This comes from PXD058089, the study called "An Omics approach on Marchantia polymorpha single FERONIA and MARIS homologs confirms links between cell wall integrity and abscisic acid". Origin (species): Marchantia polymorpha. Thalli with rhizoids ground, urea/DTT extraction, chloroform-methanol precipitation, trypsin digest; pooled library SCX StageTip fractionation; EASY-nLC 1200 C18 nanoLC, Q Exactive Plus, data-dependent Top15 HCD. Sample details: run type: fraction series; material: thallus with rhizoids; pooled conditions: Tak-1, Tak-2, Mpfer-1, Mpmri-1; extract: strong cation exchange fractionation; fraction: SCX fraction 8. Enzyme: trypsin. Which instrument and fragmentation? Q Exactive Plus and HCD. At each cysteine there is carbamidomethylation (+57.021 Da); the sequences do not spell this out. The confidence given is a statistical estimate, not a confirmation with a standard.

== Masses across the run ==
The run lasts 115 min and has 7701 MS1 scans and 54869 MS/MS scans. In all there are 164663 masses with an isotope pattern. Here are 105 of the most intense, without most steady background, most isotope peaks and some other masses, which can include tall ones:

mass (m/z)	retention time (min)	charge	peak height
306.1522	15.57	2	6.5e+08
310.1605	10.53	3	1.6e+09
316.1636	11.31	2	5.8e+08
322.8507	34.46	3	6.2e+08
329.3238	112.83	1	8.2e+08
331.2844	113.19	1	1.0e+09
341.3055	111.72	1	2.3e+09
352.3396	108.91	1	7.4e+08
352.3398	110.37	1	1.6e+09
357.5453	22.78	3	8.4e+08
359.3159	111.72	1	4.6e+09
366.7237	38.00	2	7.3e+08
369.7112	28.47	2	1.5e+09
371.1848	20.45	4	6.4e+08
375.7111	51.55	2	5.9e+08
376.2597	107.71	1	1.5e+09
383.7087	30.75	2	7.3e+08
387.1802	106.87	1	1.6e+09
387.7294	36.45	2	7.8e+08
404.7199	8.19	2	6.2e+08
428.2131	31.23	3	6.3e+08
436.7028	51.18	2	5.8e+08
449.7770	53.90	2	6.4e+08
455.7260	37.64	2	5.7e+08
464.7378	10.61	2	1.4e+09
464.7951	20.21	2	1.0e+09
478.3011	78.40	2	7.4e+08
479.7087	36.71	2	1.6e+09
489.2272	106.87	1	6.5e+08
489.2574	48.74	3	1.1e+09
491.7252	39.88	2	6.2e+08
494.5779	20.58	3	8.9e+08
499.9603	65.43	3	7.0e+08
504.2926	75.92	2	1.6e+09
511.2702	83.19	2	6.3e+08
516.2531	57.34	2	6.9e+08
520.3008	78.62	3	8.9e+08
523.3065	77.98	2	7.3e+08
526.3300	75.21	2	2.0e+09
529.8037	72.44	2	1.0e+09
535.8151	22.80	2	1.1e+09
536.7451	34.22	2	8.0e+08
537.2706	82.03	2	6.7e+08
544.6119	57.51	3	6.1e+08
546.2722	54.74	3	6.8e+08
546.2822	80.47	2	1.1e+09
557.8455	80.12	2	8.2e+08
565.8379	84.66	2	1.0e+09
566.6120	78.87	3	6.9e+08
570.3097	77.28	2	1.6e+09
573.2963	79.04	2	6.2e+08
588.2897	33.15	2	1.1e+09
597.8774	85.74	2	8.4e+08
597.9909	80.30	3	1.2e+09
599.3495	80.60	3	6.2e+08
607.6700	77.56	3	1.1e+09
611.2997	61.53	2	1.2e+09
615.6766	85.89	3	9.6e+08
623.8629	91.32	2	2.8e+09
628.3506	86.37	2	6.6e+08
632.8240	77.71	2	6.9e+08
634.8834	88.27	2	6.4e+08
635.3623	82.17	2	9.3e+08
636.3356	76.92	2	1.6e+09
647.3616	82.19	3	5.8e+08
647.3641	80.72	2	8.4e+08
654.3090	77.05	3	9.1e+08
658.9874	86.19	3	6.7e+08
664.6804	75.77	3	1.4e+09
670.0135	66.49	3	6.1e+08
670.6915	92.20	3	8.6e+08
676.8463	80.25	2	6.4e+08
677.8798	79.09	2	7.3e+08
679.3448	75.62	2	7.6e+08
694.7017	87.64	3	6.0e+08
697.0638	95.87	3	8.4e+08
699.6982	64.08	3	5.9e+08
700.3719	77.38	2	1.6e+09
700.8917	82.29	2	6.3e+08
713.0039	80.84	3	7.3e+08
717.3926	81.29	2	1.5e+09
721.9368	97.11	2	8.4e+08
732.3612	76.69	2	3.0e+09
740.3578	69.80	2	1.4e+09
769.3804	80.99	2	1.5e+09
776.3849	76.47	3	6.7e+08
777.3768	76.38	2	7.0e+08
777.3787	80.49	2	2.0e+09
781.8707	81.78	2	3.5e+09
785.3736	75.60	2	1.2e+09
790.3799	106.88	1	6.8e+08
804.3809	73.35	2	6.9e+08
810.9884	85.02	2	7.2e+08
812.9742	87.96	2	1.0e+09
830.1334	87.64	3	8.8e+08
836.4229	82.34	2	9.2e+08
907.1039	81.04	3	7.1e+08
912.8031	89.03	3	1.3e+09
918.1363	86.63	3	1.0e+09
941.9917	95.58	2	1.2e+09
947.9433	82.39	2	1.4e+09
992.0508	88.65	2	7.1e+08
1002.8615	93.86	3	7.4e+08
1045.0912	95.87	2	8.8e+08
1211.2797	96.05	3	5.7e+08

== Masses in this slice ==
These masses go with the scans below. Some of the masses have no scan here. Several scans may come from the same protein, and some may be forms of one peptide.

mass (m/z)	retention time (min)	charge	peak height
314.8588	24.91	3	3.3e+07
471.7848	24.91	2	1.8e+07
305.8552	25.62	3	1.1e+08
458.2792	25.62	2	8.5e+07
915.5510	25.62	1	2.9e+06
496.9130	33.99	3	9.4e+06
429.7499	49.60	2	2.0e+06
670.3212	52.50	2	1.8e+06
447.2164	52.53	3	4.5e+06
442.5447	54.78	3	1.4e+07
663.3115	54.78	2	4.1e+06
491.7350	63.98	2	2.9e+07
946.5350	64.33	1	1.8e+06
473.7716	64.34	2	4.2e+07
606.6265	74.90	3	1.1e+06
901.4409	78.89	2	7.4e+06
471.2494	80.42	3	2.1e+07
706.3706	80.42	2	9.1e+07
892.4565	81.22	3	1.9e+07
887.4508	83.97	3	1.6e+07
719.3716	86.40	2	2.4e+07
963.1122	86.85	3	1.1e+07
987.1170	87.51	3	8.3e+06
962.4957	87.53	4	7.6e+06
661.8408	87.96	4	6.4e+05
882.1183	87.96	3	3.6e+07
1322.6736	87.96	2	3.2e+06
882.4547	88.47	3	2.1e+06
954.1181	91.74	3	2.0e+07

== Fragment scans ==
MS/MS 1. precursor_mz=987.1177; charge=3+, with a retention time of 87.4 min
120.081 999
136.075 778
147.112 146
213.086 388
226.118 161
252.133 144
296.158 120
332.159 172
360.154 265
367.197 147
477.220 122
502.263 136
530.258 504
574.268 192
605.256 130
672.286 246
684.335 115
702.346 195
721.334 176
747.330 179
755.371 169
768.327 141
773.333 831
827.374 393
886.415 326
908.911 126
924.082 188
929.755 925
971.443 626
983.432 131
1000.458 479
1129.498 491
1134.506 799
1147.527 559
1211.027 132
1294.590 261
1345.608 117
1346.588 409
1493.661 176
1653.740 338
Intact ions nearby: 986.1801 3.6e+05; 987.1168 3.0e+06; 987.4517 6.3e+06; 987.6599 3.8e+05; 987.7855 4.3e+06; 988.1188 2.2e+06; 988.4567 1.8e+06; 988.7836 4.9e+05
Peak annotations: 147.112 is y1 | 672.286 is y5 | 773.333 is y6 | 886.415 is y7 | 1000.458 is y8 | 1147.527 is y9 | 574.268 is y9(2+) | 1294.590 is y10 | 721.334 is y11(2+) | 1653.740 is y13 | 827.374 is y13(2+) | 908.911 is y14(2+) | 1129.498 is y18(2+) | 1211.027 is y19(2+) | 1345.608 is y22(2+) | 929.755 is y23(3+) | 367.197 is b4 | 702.346 is b7 | 983.432 is y8-NH3 | 252.133 is b3-H2O | 684.335 is b7-H2O | 213.086 is int. PD | 226.118 is int. PQ | 296.158 is int. TPP | 332.159 is int. AYP | 360.154 is int. PDF | 530.258 is int. PPTAY | 605.256 is int. PQSEY | 768.327 is int. PDFFFN | 120.081 is Imm-F | 136.075 is Imm-Y
Best match: ATPPTAYPQSEYPDFFFNITNCNHK, secure
From: Chalcone synthase (AXG93_3833s1070, A0A176VJU9)

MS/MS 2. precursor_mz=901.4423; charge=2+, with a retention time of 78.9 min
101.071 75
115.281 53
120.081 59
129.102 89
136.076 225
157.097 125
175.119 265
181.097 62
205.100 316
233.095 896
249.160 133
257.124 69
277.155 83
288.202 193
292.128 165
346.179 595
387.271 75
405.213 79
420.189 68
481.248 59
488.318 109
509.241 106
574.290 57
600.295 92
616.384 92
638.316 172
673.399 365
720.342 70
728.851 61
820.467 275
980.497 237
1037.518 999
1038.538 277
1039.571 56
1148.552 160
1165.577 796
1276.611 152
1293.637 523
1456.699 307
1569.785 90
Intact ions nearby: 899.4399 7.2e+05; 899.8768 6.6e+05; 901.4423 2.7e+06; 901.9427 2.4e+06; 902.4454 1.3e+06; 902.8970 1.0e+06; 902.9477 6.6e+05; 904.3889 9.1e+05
Peak annotations: 175.119 is y1 | 288.202 is y2 | 387.271 is y3 | 488.318 is y4 | 673.399 is y7 | 820.467 is y8 | 980.497 is y9 | 1037.518 is y10 | 1165.577 is y11 | 1293.637 is y12 | 1456.699 is y13 | 728.851 is y13(2+) | 1569.785 is y14 | 233.095 is b2 | 346.179 is b3 | 509.241 is b4 | 1148.552 is y11-NH3 | 574.290 is y11-H2O(2+) | 1276.611 is y12-NH3 | 638.316 is y12-H2O(2+) | 720.342 is y13-NH3(2+) | 205.100 is a2 | 481.248 is a4 | 249.160 is int. LY-CO | 257.124 is int. QQ | 277.155 is int. LY | 292.128 is int. YQ | 405.213 is int. LYQ | 420.189 is int. YQQ | 101.071 is Imm-Q | 120.081 is Imm-F | 136.076 is Imm-Y
Best match: TMLYQQGCFGGATVLR, secure
From: Chalcone synthase (AXG93_3833s1070, A0A176VJU9)

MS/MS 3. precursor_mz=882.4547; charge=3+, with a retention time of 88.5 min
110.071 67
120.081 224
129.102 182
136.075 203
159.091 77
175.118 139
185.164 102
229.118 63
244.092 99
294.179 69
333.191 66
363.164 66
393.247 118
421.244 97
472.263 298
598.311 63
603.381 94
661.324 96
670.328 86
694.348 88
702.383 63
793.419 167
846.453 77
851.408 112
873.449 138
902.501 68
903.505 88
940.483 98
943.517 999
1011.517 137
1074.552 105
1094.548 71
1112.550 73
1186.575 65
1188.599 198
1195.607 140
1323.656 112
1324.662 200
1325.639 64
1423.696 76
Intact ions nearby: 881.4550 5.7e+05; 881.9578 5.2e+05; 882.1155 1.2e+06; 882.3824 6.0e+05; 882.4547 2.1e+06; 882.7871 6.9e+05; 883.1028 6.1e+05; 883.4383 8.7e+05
Peak annotations: 175.118 is y1 | 603.381 is y5 | 846.453 is y8 | 943.517 is y9 | 472.263 is y9(2+) | 1074.552 is y10 | 1188.599 is y11 | 244.092 is b2 | 694.348 is b6 | 793.419 is b7 | 940.483 is b8 | 1011.517 is b9 | 1112.550 is b10 | 851.408 is b16(2+) | 1094.548 is b10-H2O | 1195.607 is b11-H2O | 598.311 is b11-H2O(2+) | 670.328 is b13-H2O(2+) | 229.118 is int. DL | 110.071 is Imm-H | 120.081 is Imm-F
Best match: DQITHVVFATTSGVNMPGADLTLTR via the M+1 peak, probable
From: a variant or close relative of Chalcone synthase (AXG93_3833s1070, A0A176VJU9)

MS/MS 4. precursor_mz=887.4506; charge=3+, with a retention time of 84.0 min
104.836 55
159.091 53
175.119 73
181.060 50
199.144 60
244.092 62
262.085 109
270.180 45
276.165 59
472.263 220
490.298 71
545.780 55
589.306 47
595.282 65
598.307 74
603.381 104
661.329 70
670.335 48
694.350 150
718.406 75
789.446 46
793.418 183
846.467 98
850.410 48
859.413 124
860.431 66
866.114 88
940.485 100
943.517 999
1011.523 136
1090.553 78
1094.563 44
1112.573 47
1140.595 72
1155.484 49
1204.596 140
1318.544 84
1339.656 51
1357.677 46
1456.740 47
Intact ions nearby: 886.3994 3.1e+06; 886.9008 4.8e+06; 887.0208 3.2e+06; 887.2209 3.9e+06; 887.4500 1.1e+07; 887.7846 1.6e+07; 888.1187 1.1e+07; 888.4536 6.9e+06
Peak annotations: 175.119 is y1 | 276.165 is y2 | 490.298 is y4 | 603.381 is y5 | 718.406 is y6 | 789.446 is y7 | 846.467 is y8 | 943.517 is y9 | 472.263 is y9(2+) | 1090.553 is y10 | 545.780 is y10(2+) | 1204.596 is y11 | 244.092 is b2 | 595.282 is b5 | 694.350 is b6 | 793.418 is b7 | 940.485 is b8 | 1011.523 is b9 | 1112.573 is b10 | 1357.677 is b13 | 1456.740 is b14 | 859.413 is b16(2+) | 1140.595 is y11-CH4SO | 1094.563 is b10-H2O | 598.307 is b11-H2O(2+) | 1339.656 is b13-H2O | 670.335 is b13-H2O(2+) | 850.410 is b16-H2O(2+) | 866.114 is p-CH4SO(3+) | 199.144 is int. VV | 262.085 is int. NM(+15.99)
Best match: DQITHVVFATTSGVNM(+15.99)PGADLTLTR, secure
From: a variant or close relative of Chalcone synthase (AXG93_3833s1070, A0A176VJU9)

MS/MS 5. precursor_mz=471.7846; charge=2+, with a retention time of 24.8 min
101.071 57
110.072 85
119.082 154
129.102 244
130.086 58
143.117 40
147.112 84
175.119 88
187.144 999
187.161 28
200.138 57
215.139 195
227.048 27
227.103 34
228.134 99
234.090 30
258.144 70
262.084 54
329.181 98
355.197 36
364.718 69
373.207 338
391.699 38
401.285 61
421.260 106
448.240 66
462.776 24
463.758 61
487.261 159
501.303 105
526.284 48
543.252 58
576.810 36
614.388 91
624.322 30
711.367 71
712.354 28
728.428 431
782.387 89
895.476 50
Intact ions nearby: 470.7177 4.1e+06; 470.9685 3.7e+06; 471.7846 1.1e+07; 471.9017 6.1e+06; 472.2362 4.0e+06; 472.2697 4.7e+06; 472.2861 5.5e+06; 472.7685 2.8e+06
Peak annotations: 147.112 is y1 | 373.207 is y3 | 501.303 is y4 | 614.388 is y5 | 728.428 is y6 | 364.718 is y6(2+) | 421.260 is y7(2+) | 215.139 is b2 | 329.181 is b3 | 129.102 is y1-H2O | 130.086 is y1-NH3 | 258.144 is y2-H2O | 355.197 is y3-H2O | 187.144 is a2 | 462.776 is p-H2O(2+) | 200.138 is int. LN-CO | 227.103 is int. PE | 228.134 is int. LN
Best match: TLNLKPEK, secure
From: a variant or close relative of Chalcone synthase (AXG93_3833s1070, A0A176VJU9)

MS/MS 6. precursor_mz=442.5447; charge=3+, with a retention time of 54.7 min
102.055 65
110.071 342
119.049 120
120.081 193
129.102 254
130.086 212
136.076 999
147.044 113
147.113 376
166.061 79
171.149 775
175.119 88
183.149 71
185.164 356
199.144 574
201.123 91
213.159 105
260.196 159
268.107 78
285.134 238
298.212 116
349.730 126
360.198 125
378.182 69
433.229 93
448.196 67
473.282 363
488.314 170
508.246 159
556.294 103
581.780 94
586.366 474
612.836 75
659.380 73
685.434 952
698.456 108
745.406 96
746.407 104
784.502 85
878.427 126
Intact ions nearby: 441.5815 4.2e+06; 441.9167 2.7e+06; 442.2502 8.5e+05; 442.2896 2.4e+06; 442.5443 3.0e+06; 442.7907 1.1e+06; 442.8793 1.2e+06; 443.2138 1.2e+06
Peak annotations: 147.113 is y1 | 260.196 is y2 | 878.427 is y7 | 508.246 is y8(2+) | 581.780 is y9(2+) | 448.196 is b3 | 129.102 is y1-H2O | 130.086 is y1-NH3 | 102.055 is Imm-E | 110.071 is Imm-H | 120.081 is Imm-F | 136.076 is Imm-Y
Best match: YFHCTEDILK, secure
From: Chalcone synthase (AXG93_3833s1070, A0A176VJU9)

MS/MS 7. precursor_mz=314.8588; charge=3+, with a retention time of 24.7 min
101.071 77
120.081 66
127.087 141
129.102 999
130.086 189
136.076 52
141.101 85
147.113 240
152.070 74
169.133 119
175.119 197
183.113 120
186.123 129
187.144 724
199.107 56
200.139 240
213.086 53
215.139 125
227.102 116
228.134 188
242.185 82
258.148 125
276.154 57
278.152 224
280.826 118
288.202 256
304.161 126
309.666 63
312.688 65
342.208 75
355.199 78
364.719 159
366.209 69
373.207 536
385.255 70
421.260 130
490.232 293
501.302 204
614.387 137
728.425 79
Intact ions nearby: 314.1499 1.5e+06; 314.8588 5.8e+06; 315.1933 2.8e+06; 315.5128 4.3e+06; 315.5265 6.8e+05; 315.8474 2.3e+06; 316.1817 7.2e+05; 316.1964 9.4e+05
The same neutral mass as scan 5, at another charge and at about the same time. Recurring here: that scan's b2, y1, y3, y4, y5, y6, y6(2+) and y7(2+).
Peak annotations: 147.113 is y1 | 276.154 is y2 | 373.207 is y3 | 501.302 is y4 | 614.387 is y5 | 728.425 is y6 | 364.719 is y6(2+) | 421.260 is y7(2+) | 215.139 is b2 | 129.102 is y1-H2O | 130.086 is y1-NH3 | 355.199 is y3-H2O | 187.144 is a2 | 199.107 is int. PE-CO | 200.139 is int. LN-CO | 227.102 is int. PE | 228.134 is int. LN | 242.185 is int. LK
Best match: TLNLKPEK, secure
From: a variant or close relative of Chalcone synthase (AXG93_3833s1070, A0A176VJU9)

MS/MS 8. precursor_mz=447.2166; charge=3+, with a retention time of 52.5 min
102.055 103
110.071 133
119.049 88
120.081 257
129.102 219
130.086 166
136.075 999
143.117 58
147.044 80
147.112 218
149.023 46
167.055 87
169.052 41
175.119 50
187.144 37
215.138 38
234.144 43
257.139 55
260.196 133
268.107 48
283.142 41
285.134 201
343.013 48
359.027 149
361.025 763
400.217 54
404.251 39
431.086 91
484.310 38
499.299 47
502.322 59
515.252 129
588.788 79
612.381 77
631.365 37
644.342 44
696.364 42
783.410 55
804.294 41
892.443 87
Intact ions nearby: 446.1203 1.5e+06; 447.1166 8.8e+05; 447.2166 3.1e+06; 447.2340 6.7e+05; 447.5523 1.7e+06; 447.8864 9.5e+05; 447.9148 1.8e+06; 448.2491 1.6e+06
Peak annotations: 147.112 is y1 | 260.196 is y2 | 187.144 is y3(2+) | 502.322 is y4 | 631.365 is y5 | 892.443 is y7 | 515.252 is y8(2+) | 588.788 is y9(2+) | 129.102 is y1-H2O | 130.086 is y1-NH3 | 484.310 is y4-H2O | 283.142 is a2 | 257.139 is int. FH-CO | 285.134 is int. FH | 102.055 is Imm-E | 110.071 is Imm-H | 120.081 is Imm-F | 136.075 is Imm-Y
Best match: YFHCTEEILK, secure
From: a variant or close relative of Chalcone synthase (AXG93_3833s1070, A0A176VJU9)

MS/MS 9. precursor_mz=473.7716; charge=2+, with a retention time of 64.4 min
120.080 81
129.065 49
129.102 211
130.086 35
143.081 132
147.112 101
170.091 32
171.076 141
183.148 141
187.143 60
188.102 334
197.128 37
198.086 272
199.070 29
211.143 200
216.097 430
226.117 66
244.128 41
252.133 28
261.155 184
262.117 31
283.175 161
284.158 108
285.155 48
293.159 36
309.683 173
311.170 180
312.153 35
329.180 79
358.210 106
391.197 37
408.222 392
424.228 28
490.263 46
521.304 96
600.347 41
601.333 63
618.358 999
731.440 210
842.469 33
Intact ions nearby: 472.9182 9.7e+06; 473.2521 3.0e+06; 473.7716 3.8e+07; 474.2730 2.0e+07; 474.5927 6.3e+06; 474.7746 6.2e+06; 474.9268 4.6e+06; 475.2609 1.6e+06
Peak annotations: 147.112 is y1 | 261.155 is y2 | 408.222 is y3 | 521.304 is y4 | 618.358 is y5 | 309.683 is y5(2+) | 731.440 is y6 | 216.097 is b2 | 329.180 is b3 | 129.102 is y1-H2O | 130.086 is y1-NH3 | 244.128 is y2-NH3 | 391.197 is y3-NH3 | 601.333 is y5-NH3 | 198.086 is b2-H2O | 199.070 is b2-NH3 | 311.170 is b3-H2O | 312.153 is b3-NH3 | 188.102 is a2 | 183.148 is int. LP-CO | 211.143 is int. LP | 262.117 is int. FN | 358.210 is int. PIF | 120.080 is Imm-F
Best match: NTLPIFNK, secure
From: Chalcone synthase (AXG93_3833s1070, A0A176VJU9)

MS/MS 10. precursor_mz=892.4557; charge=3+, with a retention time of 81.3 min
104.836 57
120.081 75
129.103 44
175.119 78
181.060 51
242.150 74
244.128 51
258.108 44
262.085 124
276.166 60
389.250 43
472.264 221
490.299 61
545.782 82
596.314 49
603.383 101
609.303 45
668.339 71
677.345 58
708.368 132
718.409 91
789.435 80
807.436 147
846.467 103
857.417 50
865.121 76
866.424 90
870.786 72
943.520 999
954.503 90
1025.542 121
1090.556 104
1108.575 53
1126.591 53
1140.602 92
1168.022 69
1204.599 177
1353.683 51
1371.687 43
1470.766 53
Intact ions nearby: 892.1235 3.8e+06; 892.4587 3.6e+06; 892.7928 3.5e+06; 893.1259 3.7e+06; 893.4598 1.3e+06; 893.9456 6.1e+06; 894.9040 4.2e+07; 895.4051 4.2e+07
Peak annotations: 175.119 is y1 | 276.166 is y2 | 389.250 is y3 | 490.299 is y4 | 603.383 is y5 | 718.409 is y6 | 846.467 is y8 | 943.520 is y9 | 472.264 is y9(2+) | 1090.556 is y10 | 545.782 is y10(2+) | 1204.599 is y11 | 258.108 is b2 | 609.303 is b5 | 708.368 is b6 | 807.436 is b7 | 954.503 is b8 | 1025.542 is b9 | 1126.591 is b10 | 1371.687 is b13 | 1470.766 is b14 | 866.424 is b16(2+) | 1140.602 is y11-CH4SO | 1108.575 is b10-H2O | 1353.683 is b13-H2O | 677.345 is b13-H2O(2+) | 857.417 is b16-H2O(2+) | 870.786 is p-CH4SO(3+) | 242.150 is int. QI | 244.128 is int. SGV | 262.085 is int. NM(+15.99) | 120.081 is Imm-F
Best match: EQITHVVFATTSGVNM(+15.99)PGADLTLTR via the M+1 peak, secure
From: Chalcone synthase (AXG93_3833s1070, A0A176VJU9)

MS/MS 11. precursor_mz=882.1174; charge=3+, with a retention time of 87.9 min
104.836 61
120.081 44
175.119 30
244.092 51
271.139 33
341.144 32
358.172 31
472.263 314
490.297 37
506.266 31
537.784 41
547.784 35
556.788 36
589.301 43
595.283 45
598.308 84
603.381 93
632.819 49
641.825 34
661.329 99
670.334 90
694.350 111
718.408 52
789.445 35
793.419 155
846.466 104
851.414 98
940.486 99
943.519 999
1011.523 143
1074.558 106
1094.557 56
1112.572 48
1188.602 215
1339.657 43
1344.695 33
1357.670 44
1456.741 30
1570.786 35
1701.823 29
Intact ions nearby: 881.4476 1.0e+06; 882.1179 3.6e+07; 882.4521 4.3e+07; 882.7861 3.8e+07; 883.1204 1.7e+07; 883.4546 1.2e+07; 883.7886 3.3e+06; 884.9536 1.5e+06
Compared with scan 4, this peptide measures about 16.00 Da lighter. Recurring here: scan 4's y1, y4, y5, y6, y7, y8, y9 and y9(2+). Shifted by that mass, divided by the ion's charge: that scan's b16(2+) to 851.414, y10 to 1074.558, y10(2+) to 537.784, y11 to 1188.602.
Peak annotations: 175.119 is y1 | 490.297 is y4 | 603.381 is y5 | 718.408 is y6 | 789.445 is y7 | 846.466 is y8 | 943.519 is y9 | 472.263 is y9(2+) | 1074.558 is y10 | 537.784 is y10(2+) | 1188.602 is y11 | 1344.695 is y13 | 244.092 is b2 | 595.283 is b5 | 694.350 is b6 | 793.419 is b7 | 940.486 is b8 | 1011.523 is b9 | 506.266 is b9(2+) | 1112.572 is b10 | 556.788 is b10(2+) | 1357.670 is b13 | 1456.741 is b14 | 1570.786 is b15 | 1701.823 is b16 | 851.414 is b16(2+) | 1094.557 is b10-H2O | 547.784 is b10-H2O(2+) | 598.308 is b11-H2O(2+) | 641.825 is b12-H2O(2+) | 1339.657 is b13-H2O | 670.334 is b13-H2O(2+) | 271.139 is int. GVN | 341.144 is int. PGAD | 358.172 is int. SGVN | 120.081 is Imm-F
Best match: DQITHVVFATTSGVNMPGADLTLTR, secure
From: a variant or close relative of Chalcone synthase (AXG93_3833s1070, A0A176VJU9)

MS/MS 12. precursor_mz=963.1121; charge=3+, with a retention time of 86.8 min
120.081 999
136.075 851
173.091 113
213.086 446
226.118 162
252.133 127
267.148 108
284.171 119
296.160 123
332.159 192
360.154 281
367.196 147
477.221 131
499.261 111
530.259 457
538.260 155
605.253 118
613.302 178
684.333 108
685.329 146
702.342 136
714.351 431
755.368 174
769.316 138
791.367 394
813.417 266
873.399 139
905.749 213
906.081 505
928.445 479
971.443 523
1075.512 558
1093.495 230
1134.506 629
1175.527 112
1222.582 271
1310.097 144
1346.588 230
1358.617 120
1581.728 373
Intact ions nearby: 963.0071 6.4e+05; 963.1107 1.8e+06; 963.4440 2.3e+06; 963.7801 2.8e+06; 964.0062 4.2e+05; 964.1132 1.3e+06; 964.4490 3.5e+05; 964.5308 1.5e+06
Peak annotations: 284.171 is y2 | 499.261 is y4 | 613.302 is y5 | 714.351 is y6 | 813.417 is y7 | 928.445 is y8 | 1075.512 is y9 | 538.260 is y9(2+) | 1222.582 is y10 | 685.329 is y11(2+) | 1581.728 is y13 | 791.367 is y13(2+) | 1093.495 is y18(2+) | 873.399 is y22(3+) | 905.749 is y23(3+) | 173.091 is b2 | 367.196 is b4 | 702.342 is b7 | 252.133 is b3-H2O | 684.333 is b7-H2O | 213.086 is int. PD | 226.118 is int. PQ | 296.160 is int. TPP | 332.159 is int. AYP | 360.154 is int. PDF | 530.259 is int. PPTAY | 605.253 is int. PQSEY | 769.316 is int. PDFFFD | 120.081 is Imm-F | 136.075 is Imm-Y | 906.081 is y23(3+) 13C
Best match: ATPPTAYPQSEYPDFFFDVTNTNHK, secure
From: a variant or close relative of Chalcone synthase (AXG93_3833s1070, A0A176VJU9)

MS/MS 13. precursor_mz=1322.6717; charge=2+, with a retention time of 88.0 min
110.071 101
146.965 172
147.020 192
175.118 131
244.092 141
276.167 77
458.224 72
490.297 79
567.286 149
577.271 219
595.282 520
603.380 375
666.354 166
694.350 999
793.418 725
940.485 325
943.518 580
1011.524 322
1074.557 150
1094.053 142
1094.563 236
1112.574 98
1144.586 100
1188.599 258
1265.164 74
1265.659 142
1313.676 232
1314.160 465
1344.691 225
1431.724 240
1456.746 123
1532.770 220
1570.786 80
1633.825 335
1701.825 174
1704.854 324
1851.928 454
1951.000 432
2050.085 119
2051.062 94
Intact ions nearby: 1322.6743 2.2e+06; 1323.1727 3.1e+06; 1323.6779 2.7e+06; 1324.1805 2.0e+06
Same neutral mass as scan 11, in a different charge state and at about the same time. Recurring here: scan 11's b16, y1, y4, y5, y9, y10, y11 and y13.
Peak annotations: 175.118 is y1 | 276.167 is y2 | 490.297 is y4 | 603.380 is y5 | 943.518 is y9 | 1074.557 is y10 | 1188.599 is y11 | 1344.691 is y13 | 1431.724 is y14 | 1532.770 is y15 | 1633.825 is y16 | 1704.854 is y17 | 1851.928 is y18 | 1951.000 is y19 | 1094.053 is y21(2+) | 1144.586 is y22(2+) | 1265.164 is y24(2+) | 244.092 is b2 | 458.224 is b4 | 595.282 is b5 | 694.350 is b6 | 793.418 is b7 | 940.485 is b8 | 1011.524 is b9 | 1112.574 is b10 | 1456.746 is b14 | 1570.786 is b15 | 1701.825 is b16 | 577.271 is b5-H2O | 1094.563 is b10-H2O | 567.286 is a5 | 666.354 is a6 | 1313.676 is p-H2O(2+) | 1314.160 is p-NH3(2+) | 110.071 is Imm-H | 1265.659 is y24(2+) 13C
Best match: DQITHVVFATTSGVNMPGADLTLTR, secure
From: a variant or close relative of Chalcone synthase (AXG93_3833s1070, A0A176VJU9)

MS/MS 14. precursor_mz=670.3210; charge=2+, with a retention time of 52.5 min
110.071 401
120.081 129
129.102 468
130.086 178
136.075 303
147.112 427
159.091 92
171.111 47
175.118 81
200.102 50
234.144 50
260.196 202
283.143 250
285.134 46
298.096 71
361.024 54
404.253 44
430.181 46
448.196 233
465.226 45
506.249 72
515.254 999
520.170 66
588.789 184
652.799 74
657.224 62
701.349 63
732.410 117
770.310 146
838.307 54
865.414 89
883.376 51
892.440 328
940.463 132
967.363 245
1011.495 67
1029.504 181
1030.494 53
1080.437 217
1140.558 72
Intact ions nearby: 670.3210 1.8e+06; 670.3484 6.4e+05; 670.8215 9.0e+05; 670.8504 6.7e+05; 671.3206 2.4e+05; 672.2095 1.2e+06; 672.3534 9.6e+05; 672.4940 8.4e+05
The same neutral mass as scan 8, in a different charge state and at about the same time. Shared peaks include scan 8's y1, y2, y7, y8(2+) and y9(2+).
Peak annotations: 147.112 is y1 | 260.196 is y2 | 732.410 is y6 | 892.440 is y7 | 1029.504 is y8 | 515.254 is y8(2+) | 588.789 is y9(2+) | 448.196 is b3 | 838.307 is b6 | 967.363 is b7 | 1080.437 is b8 | 129.102 is y1-H2O | 130.086 is y1-NH3 | 1011.495 is y8-H2O | 506.249 is y8-H2O(2+) | 430.181 is b3-H2O | 283.143 is a2 | 285.134 is int. FH | 298.096 is int. HC | 520.170 is int. CTEE | 110.071 is Imm-H | 120.081 is Imm-F | 136.075 is Imm-Y
Best match: YFHCTEEILK, secure
From: a variant or close relative of Chalcone synthase (AXG93_3833s1070, A0A176VJU9)

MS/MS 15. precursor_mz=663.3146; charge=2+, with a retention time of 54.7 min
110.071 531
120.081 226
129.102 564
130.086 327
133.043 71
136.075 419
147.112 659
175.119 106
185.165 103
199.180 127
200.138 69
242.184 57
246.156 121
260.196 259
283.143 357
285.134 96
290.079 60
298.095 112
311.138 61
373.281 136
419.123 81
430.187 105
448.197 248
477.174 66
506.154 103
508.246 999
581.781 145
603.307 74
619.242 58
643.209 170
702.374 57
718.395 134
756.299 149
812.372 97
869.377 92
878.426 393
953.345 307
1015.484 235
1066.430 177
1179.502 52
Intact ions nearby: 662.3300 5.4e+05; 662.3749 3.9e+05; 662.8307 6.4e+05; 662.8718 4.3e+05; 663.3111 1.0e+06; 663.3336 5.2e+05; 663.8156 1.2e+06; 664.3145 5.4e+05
The same neutral mass as scan 6, in a different charge state and at about the same time. Shared peaks include scan 6's b3, y1, y2, y7, y8(2+) and y9(2+).
Peak annotations: 147.112 is y1 | 260.196 is y2 | 373.281 is y3 | 718.395 is y6 | 878.426 is y7 | 1015.484 is y8 | 508.246 is y8(2+) | 581.781 is y9(2+) | 311.138 is b2 | 448.197 is b3 | 953.345 is b7 | 477.174 is b7(2+) | 1066.430 is b8 | 1179.502 is b9 | 129.102 is y1-H2O | 130.086 is y1-NH3 | 242.184 is y2-H2O | 430.187 is b3-H2O | 283.143 is a2 | 285.134 is int. FH | 298.095 is int. HC | 506.154 is int. CTED | 110.071 is Imm-H | 120.081 is Imm-F | 133.043 is Imm-C(cam) | 136.075 is Imm-Y
Best match: YFHCTEDILK, secure
From: Chalcone synthase (AXG93_3833s1070, A0A176VJU9)

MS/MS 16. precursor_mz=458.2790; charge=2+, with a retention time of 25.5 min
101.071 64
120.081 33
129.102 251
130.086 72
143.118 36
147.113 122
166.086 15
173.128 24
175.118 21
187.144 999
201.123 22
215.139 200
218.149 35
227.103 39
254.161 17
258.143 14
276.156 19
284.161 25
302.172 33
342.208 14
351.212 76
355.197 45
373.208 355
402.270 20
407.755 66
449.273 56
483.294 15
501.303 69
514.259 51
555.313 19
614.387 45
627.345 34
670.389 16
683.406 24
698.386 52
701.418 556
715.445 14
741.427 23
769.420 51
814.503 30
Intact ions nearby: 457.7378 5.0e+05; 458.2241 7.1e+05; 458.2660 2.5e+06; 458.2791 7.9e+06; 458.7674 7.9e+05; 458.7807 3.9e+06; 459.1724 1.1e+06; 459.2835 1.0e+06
Peak annotations: 147.113 is y1 | 276.156 is y2 | 373.208 is y3 | 501.303 is y4 | 614.387 is y5 | 701.418 is y6 | 351.212 is y6(2+) | 814.503 is y7 | 407.755 is y7(2+) | 215.139 is b2 | 302.172 is b3 | 129.102 is y1-H2O | 130.086 is y1-NH3 | 258.143 is y2-H2O | 355.197 is y3-H2O | 483.294 is y4-H2O | 683.406 is y6-H2O | 342.208 is y6-H2O(2+) | 284.161 is b3-H2O | 187.144 is a2 | 449.273 is p-H2O(2+) | 173.128 is int. LS-CO | 201.123 is int. LS | 227.103 is int. PE
Best match: TLSLKPEK, secure
From: Chalcone synthase (AXG93_3833s1070, A0A176VJU9)
Apparently also in the isolation window: RLEDLAAK [z=2] - 218.149 is y2 | 402.270 is y4 | 514.259 is b4 | 627.345 is b5 | 698.386 is b6 | 769.420 is b7

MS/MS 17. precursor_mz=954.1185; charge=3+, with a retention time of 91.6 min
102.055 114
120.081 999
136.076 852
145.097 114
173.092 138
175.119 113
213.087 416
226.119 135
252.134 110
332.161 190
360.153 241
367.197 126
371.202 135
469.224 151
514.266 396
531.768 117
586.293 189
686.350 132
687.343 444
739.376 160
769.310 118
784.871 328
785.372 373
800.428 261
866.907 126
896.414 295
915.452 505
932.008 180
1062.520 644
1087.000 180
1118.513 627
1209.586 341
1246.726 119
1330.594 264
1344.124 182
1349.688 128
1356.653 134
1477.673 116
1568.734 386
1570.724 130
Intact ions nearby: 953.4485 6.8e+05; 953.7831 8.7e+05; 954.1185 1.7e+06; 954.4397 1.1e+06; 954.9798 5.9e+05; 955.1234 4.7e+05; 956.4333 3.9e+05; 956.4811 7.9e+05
Peak annotations: 371.202 is y3 | 586.293 is y5 | 687.343 is y6 | 800.428 is y7 | 915.452 is y8 | 1062.520 is y9 | 531.768 is y9(2+) | 1209.586 is y10 | 1356.653 is y11 | 1568.734 is y13 | 784.871 is y13(2+) | 1087.000 is y18(2+) | 173.092 is b2 | 367.197 is b4 | 686.350 is b7 | 252.134 is b3-H2O | 145.097 is a2 | 213.087 is int. PD | 226.119 is int. PQ | 360.153 is int. PDF | 514.266 is int. PPTAF | 102.055 is Imm-E | 120.081 is Imm-F | 136.076 is Imm-Y | 785.372 is y13(2+) 13C
Best match: ATPPTAFPQSEYPDFFFDITNTSHK via the M+2 peak, secure
From: a variant or close relative of Chalcone synthase (AXG93_3833s1070, A0A176VJU9)

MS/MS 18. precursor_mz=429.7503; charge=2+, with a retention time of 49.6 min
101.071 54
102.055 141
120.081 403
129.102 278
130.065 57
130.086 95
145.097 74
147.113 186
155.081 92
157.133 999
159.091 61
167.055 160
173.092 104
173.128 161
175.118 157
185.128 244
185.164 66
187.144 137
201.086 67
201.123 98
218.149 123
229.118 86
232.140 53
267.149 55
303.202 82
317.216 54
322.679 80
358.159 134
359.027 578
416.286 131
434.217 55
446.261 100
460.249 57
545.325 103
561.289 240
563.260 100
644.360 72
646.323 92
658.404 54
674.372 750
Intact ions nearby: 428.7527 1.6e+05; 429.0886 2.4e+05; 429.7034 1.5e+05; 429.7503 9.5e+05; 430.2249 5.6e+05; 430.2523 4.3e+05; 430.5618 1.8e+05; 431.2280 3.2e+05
Peak annotations: 147.113 is y1 | 218.149 is y2 | 317.216 is y3 | 446.261 is y4 | 561.289 is y5 | 674.372 is y6 | 185.128 is b2 | 129.102 is y1-H2O | 130.086 is y1-NH3 | 201.123 is y2-NH3 | 157.133 is a2 | 229.118 is int. LD | 358.159 is int. LDE | 102.055 is Imm-E
Best match: AILDEVAK, secure
From: Chalcone synthase (AXG93_3833s1070, A0A176VJU9)

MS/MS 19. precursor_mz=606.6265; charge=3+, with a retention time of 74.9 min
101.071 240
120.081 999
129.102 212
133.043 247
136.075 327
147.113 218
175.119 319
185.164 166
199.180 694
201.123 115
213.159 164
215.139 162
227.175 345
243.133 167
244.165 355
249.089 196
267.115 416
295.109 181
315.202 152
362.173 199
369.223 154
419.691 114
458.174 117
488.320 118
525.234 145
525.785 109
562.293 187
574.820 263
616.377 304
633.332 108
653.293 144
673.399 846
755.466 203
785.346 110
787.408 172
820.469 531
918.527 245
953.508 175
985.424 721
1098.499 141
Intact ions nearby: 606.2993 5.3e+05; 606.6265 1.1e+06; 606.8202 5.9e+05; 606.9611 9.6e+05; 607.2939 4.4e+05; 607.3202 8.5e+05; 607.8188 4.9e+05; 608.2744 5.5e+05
Compared with scan 2, the neutral mass is about 15.99 Da heavier. The peaks in common include that scan's y1, y4, y7 and y8. Shifted by that mass: scan 2's b2 to 249.089, b3 to 362.173, b4 to 525.234.
Peak annotations: 175.119 is y1 | 488.320 is y4 | 616.377 is y6 | 673.399 is y7 | 820.469 is y8 | 249.089 is b2 | 362.173 is b3 | 525.234 is b4 | 653.293 is b5 | 101.071 is Imm-Q | 120.081 is Imm-F | 133.043 is Imm-C(cam) | 136.075 is Imm-Y
Best match: TM(+15.99)LYQQGCFGGATVLR, secure
From: Chalcone synthase (AXG93_3833s1070, A0A176VJU9)

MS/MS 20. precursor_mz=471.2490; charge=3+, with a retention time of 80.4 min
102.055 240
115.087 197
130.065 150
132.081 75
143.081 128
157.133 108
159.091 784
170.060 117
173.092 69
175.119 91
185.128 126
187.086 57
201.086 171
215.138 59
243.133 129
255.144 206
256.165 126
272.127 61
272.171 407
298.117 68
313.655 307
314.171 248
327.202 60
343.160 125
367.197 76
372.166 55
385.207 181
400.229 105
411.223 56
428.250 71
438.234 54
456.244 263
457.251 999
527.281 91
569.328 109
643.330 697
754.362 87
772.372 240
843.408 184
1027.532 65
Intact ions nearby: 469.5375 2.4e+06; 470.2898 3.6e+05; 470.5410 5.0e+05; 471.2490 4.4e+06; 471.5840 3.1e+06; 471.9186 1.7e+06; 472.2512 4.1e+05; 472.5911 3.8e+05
Peak annotations: 175.119 is y1 | 272.171 is y2 | 400.229 is y3 | 457.251 is y4 | 643.330 is y5 | 772.372 is y6 | 843.408 is y7 | 1027.532 is y9 | 143.081 is b2 | 256.165 is b3 | 385.207 is b4 | 456.244 is b5 | 569.328 is b6 | 255.144 is y2-NH3 | 313.655 is y5-NH3(2+) | 754.362 is y6-H2O | 367.197 is b4-H2O | 438.234 is b5-H2O | 115.087 is a2 | 428.250 is a5 | 157.133 is int. AI-CO | 173.092 is int. EA-CO | 185.128 is int. AI | 201.086 is int. EA | 215.138 is int. IE-CO | 243.133 is int. IE | 314.171 is int. AIE | 372.166 is int. WGQ | 102.055 is Imm-E | 159.091 is Imm-W
Best match: AAIEALAEWGQPR, secure
From: Chalcone synthase (AXG93_3833s1070, A0A176VJU9)

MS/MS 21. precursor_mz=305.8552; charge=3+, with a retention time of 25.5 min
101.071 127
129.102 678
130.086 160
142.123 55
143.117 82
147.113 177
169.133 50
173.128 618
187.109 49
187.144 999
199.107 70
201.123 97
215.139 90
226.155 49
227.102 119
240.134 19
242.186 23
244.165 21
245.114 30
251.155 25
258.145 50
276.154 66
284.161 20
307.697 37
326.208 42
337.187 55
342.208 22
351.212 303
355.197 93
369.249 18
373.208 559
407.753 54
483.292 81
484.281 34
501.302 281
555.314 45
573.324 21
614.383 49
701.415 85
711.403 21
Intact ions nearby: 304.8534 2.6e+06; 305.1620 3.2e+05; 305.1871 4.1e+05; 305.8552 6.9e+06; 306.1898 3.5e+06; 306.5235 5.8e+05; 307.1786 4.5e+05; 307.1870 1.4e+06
The same neutral mass as scan 16, in a different charge state and at about the same time. Recurring here: scan 16's y1, y2, y3, y4, y5, y6, y6(2+) and y7(2+).
Peak annotations: 147.113 is y1 | 276.154 is y2 | 373.208 is y3 | 187.109 is y3(2+) | 501.302 is y4 | 251.155 is y4(2+) | 614.383 is y5 | 307.697 is y5(2+) | 701.415 is y6 | 351.212 is y6(2+) | 407.753 is y7(2+) | 215.139 is b2 | 129.102 is y1-H2O | 130.086 is y1-NH3 | 258.145 is y2-H2O | 355.197 is y3-H2O | 483.292 is y4-H2O | 484.281 is y4-NH3 | 342.208 is y6-H2O(2+) | 284.161 is b3-H2O | 187.144 is a2 | 173.128 is int. LS-CO | 199.107 is int. PE-CO | 201.123 is int. LS | 226.155 is int. KP | 227.102 is int. PE | 242.186 is int. LK
Best match: TLSLKPEK, secure
From: Chalcone synthase (AXG93_3833s1070, A0A176VJU9)

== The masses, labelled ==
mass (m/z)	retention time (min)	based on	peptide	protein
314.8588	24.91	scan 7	TLNLKPEK	a variant or close relative of Chalcone synthase (A0A176VJU9)
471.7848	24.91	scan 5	TLNLKPEK	a variant or close relative of Chalcone synthase (A0A176VJU9)
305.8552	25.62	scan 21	TLSLKPEK	Chalcone synthase (A0A176VJU9)
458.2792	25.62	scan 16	TLSLKPEK	Chalcone synthase (A0A176VJU9)
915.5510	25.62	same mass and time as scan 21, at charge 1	TLSLKPEK	Chalcone synthase (A0A176VJU9)
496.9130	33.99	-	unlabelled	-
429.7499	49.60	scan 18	AILDEVAK	Chalcone synthase (A0A176VJU9)
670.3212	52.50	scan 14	YFHCTEEILK	a variant or close relative of Chalcone synthase (A0A176VJU9)
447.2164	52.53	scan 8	YFHCTEEILK	a variant or close relative of Chalcone synthase (A0A176VJU9)
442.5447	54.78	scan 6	YFHCTEDILK	Chalcone synthase (A0A176VJU9)
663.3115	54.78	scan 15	YFHCTEDILK	Chalcone synthase (A0A176VJU9)
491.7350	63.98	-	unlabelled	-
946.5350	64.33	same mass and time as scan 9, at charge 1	NTLPIFNK	Chalcone synthase (A0A176VJU9)
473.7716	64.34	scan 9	NTLPIFNK	Chalcone synthase (A0A176VJU9)
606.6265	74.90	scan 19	TM(+15.99)LYQQGCFGGATVLR	Chalcone synthase (A0A176VJU9)
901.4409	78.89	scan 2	TMLYQQGCFGGATVLR	Chalcone synthase (A0A176VJU9)
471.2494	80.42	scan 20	AAIEALAEWGQPR	Chalcone synthase (A0A176VJU9)
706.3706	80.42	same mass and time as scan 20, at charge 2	AAIEALAEWGQPR	Chalcone synthase (A0A176VJU9)
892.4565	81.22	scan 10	EQITHVVFATTSGVNM(+15.99)PGADLTLTR via the M+1 peak	Chalcone synthase (A0A176VJU9)
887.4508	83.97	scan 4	DQITHVVFATTSGVNM(+15.99)PGADLTLTR	a variant or close relative of Chalcone synthase (A0A176VJU9)
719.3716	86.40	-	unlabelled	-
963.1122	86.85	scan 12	ATPPTAYPQSEYPDFFFDVTNTNHK	a variant or close relative of Chalcone synthase (A0A176VJU9)
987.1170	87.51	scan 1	ATPPTAYPQSEYPDFFFNITNCNHK	Chalcone synthase (A0A176VJU9)
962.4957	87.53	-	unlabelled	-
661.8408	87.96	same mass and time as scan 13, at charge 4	DQITHVVFATTSGVNMPGADLTLTR	a variant or close relative of Chalcone synthase (A0A176VJU9)
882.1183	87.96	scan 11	DQITHVVFATTSGVNMPGADLTLTR	a variant or close relative of Chalcone synthase (A0A176VJU9)
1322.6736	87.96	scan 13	DQITHVVFATTSGVNMPGADLTLTR	a variant or close relative of Chalcone synthase (A0A176VJU9)
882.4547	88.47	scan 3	DQITHVVFATTSGVNMPGADLTLTR via the M+1 peak	a variant or close relative of Chalcone synthase (A0A176VJU9)
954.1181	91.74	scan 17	ATPPTAFPQSEYPDFFFDITNTSHK via the M+2 peak	a variant or close relative of Chalcone synthase (A0A176VJU9)

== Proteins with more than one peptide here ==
- Scans 1, 2, 3, 4, 5, 6, 7, 8, 9, 10, 11, 12, 13, 14, 15, 16, 17, 18, 19, 20 and 21: 13 peptides of Chalcone synthase (AXG93_3833s1070, A0A176VJU9) or of its close relatives.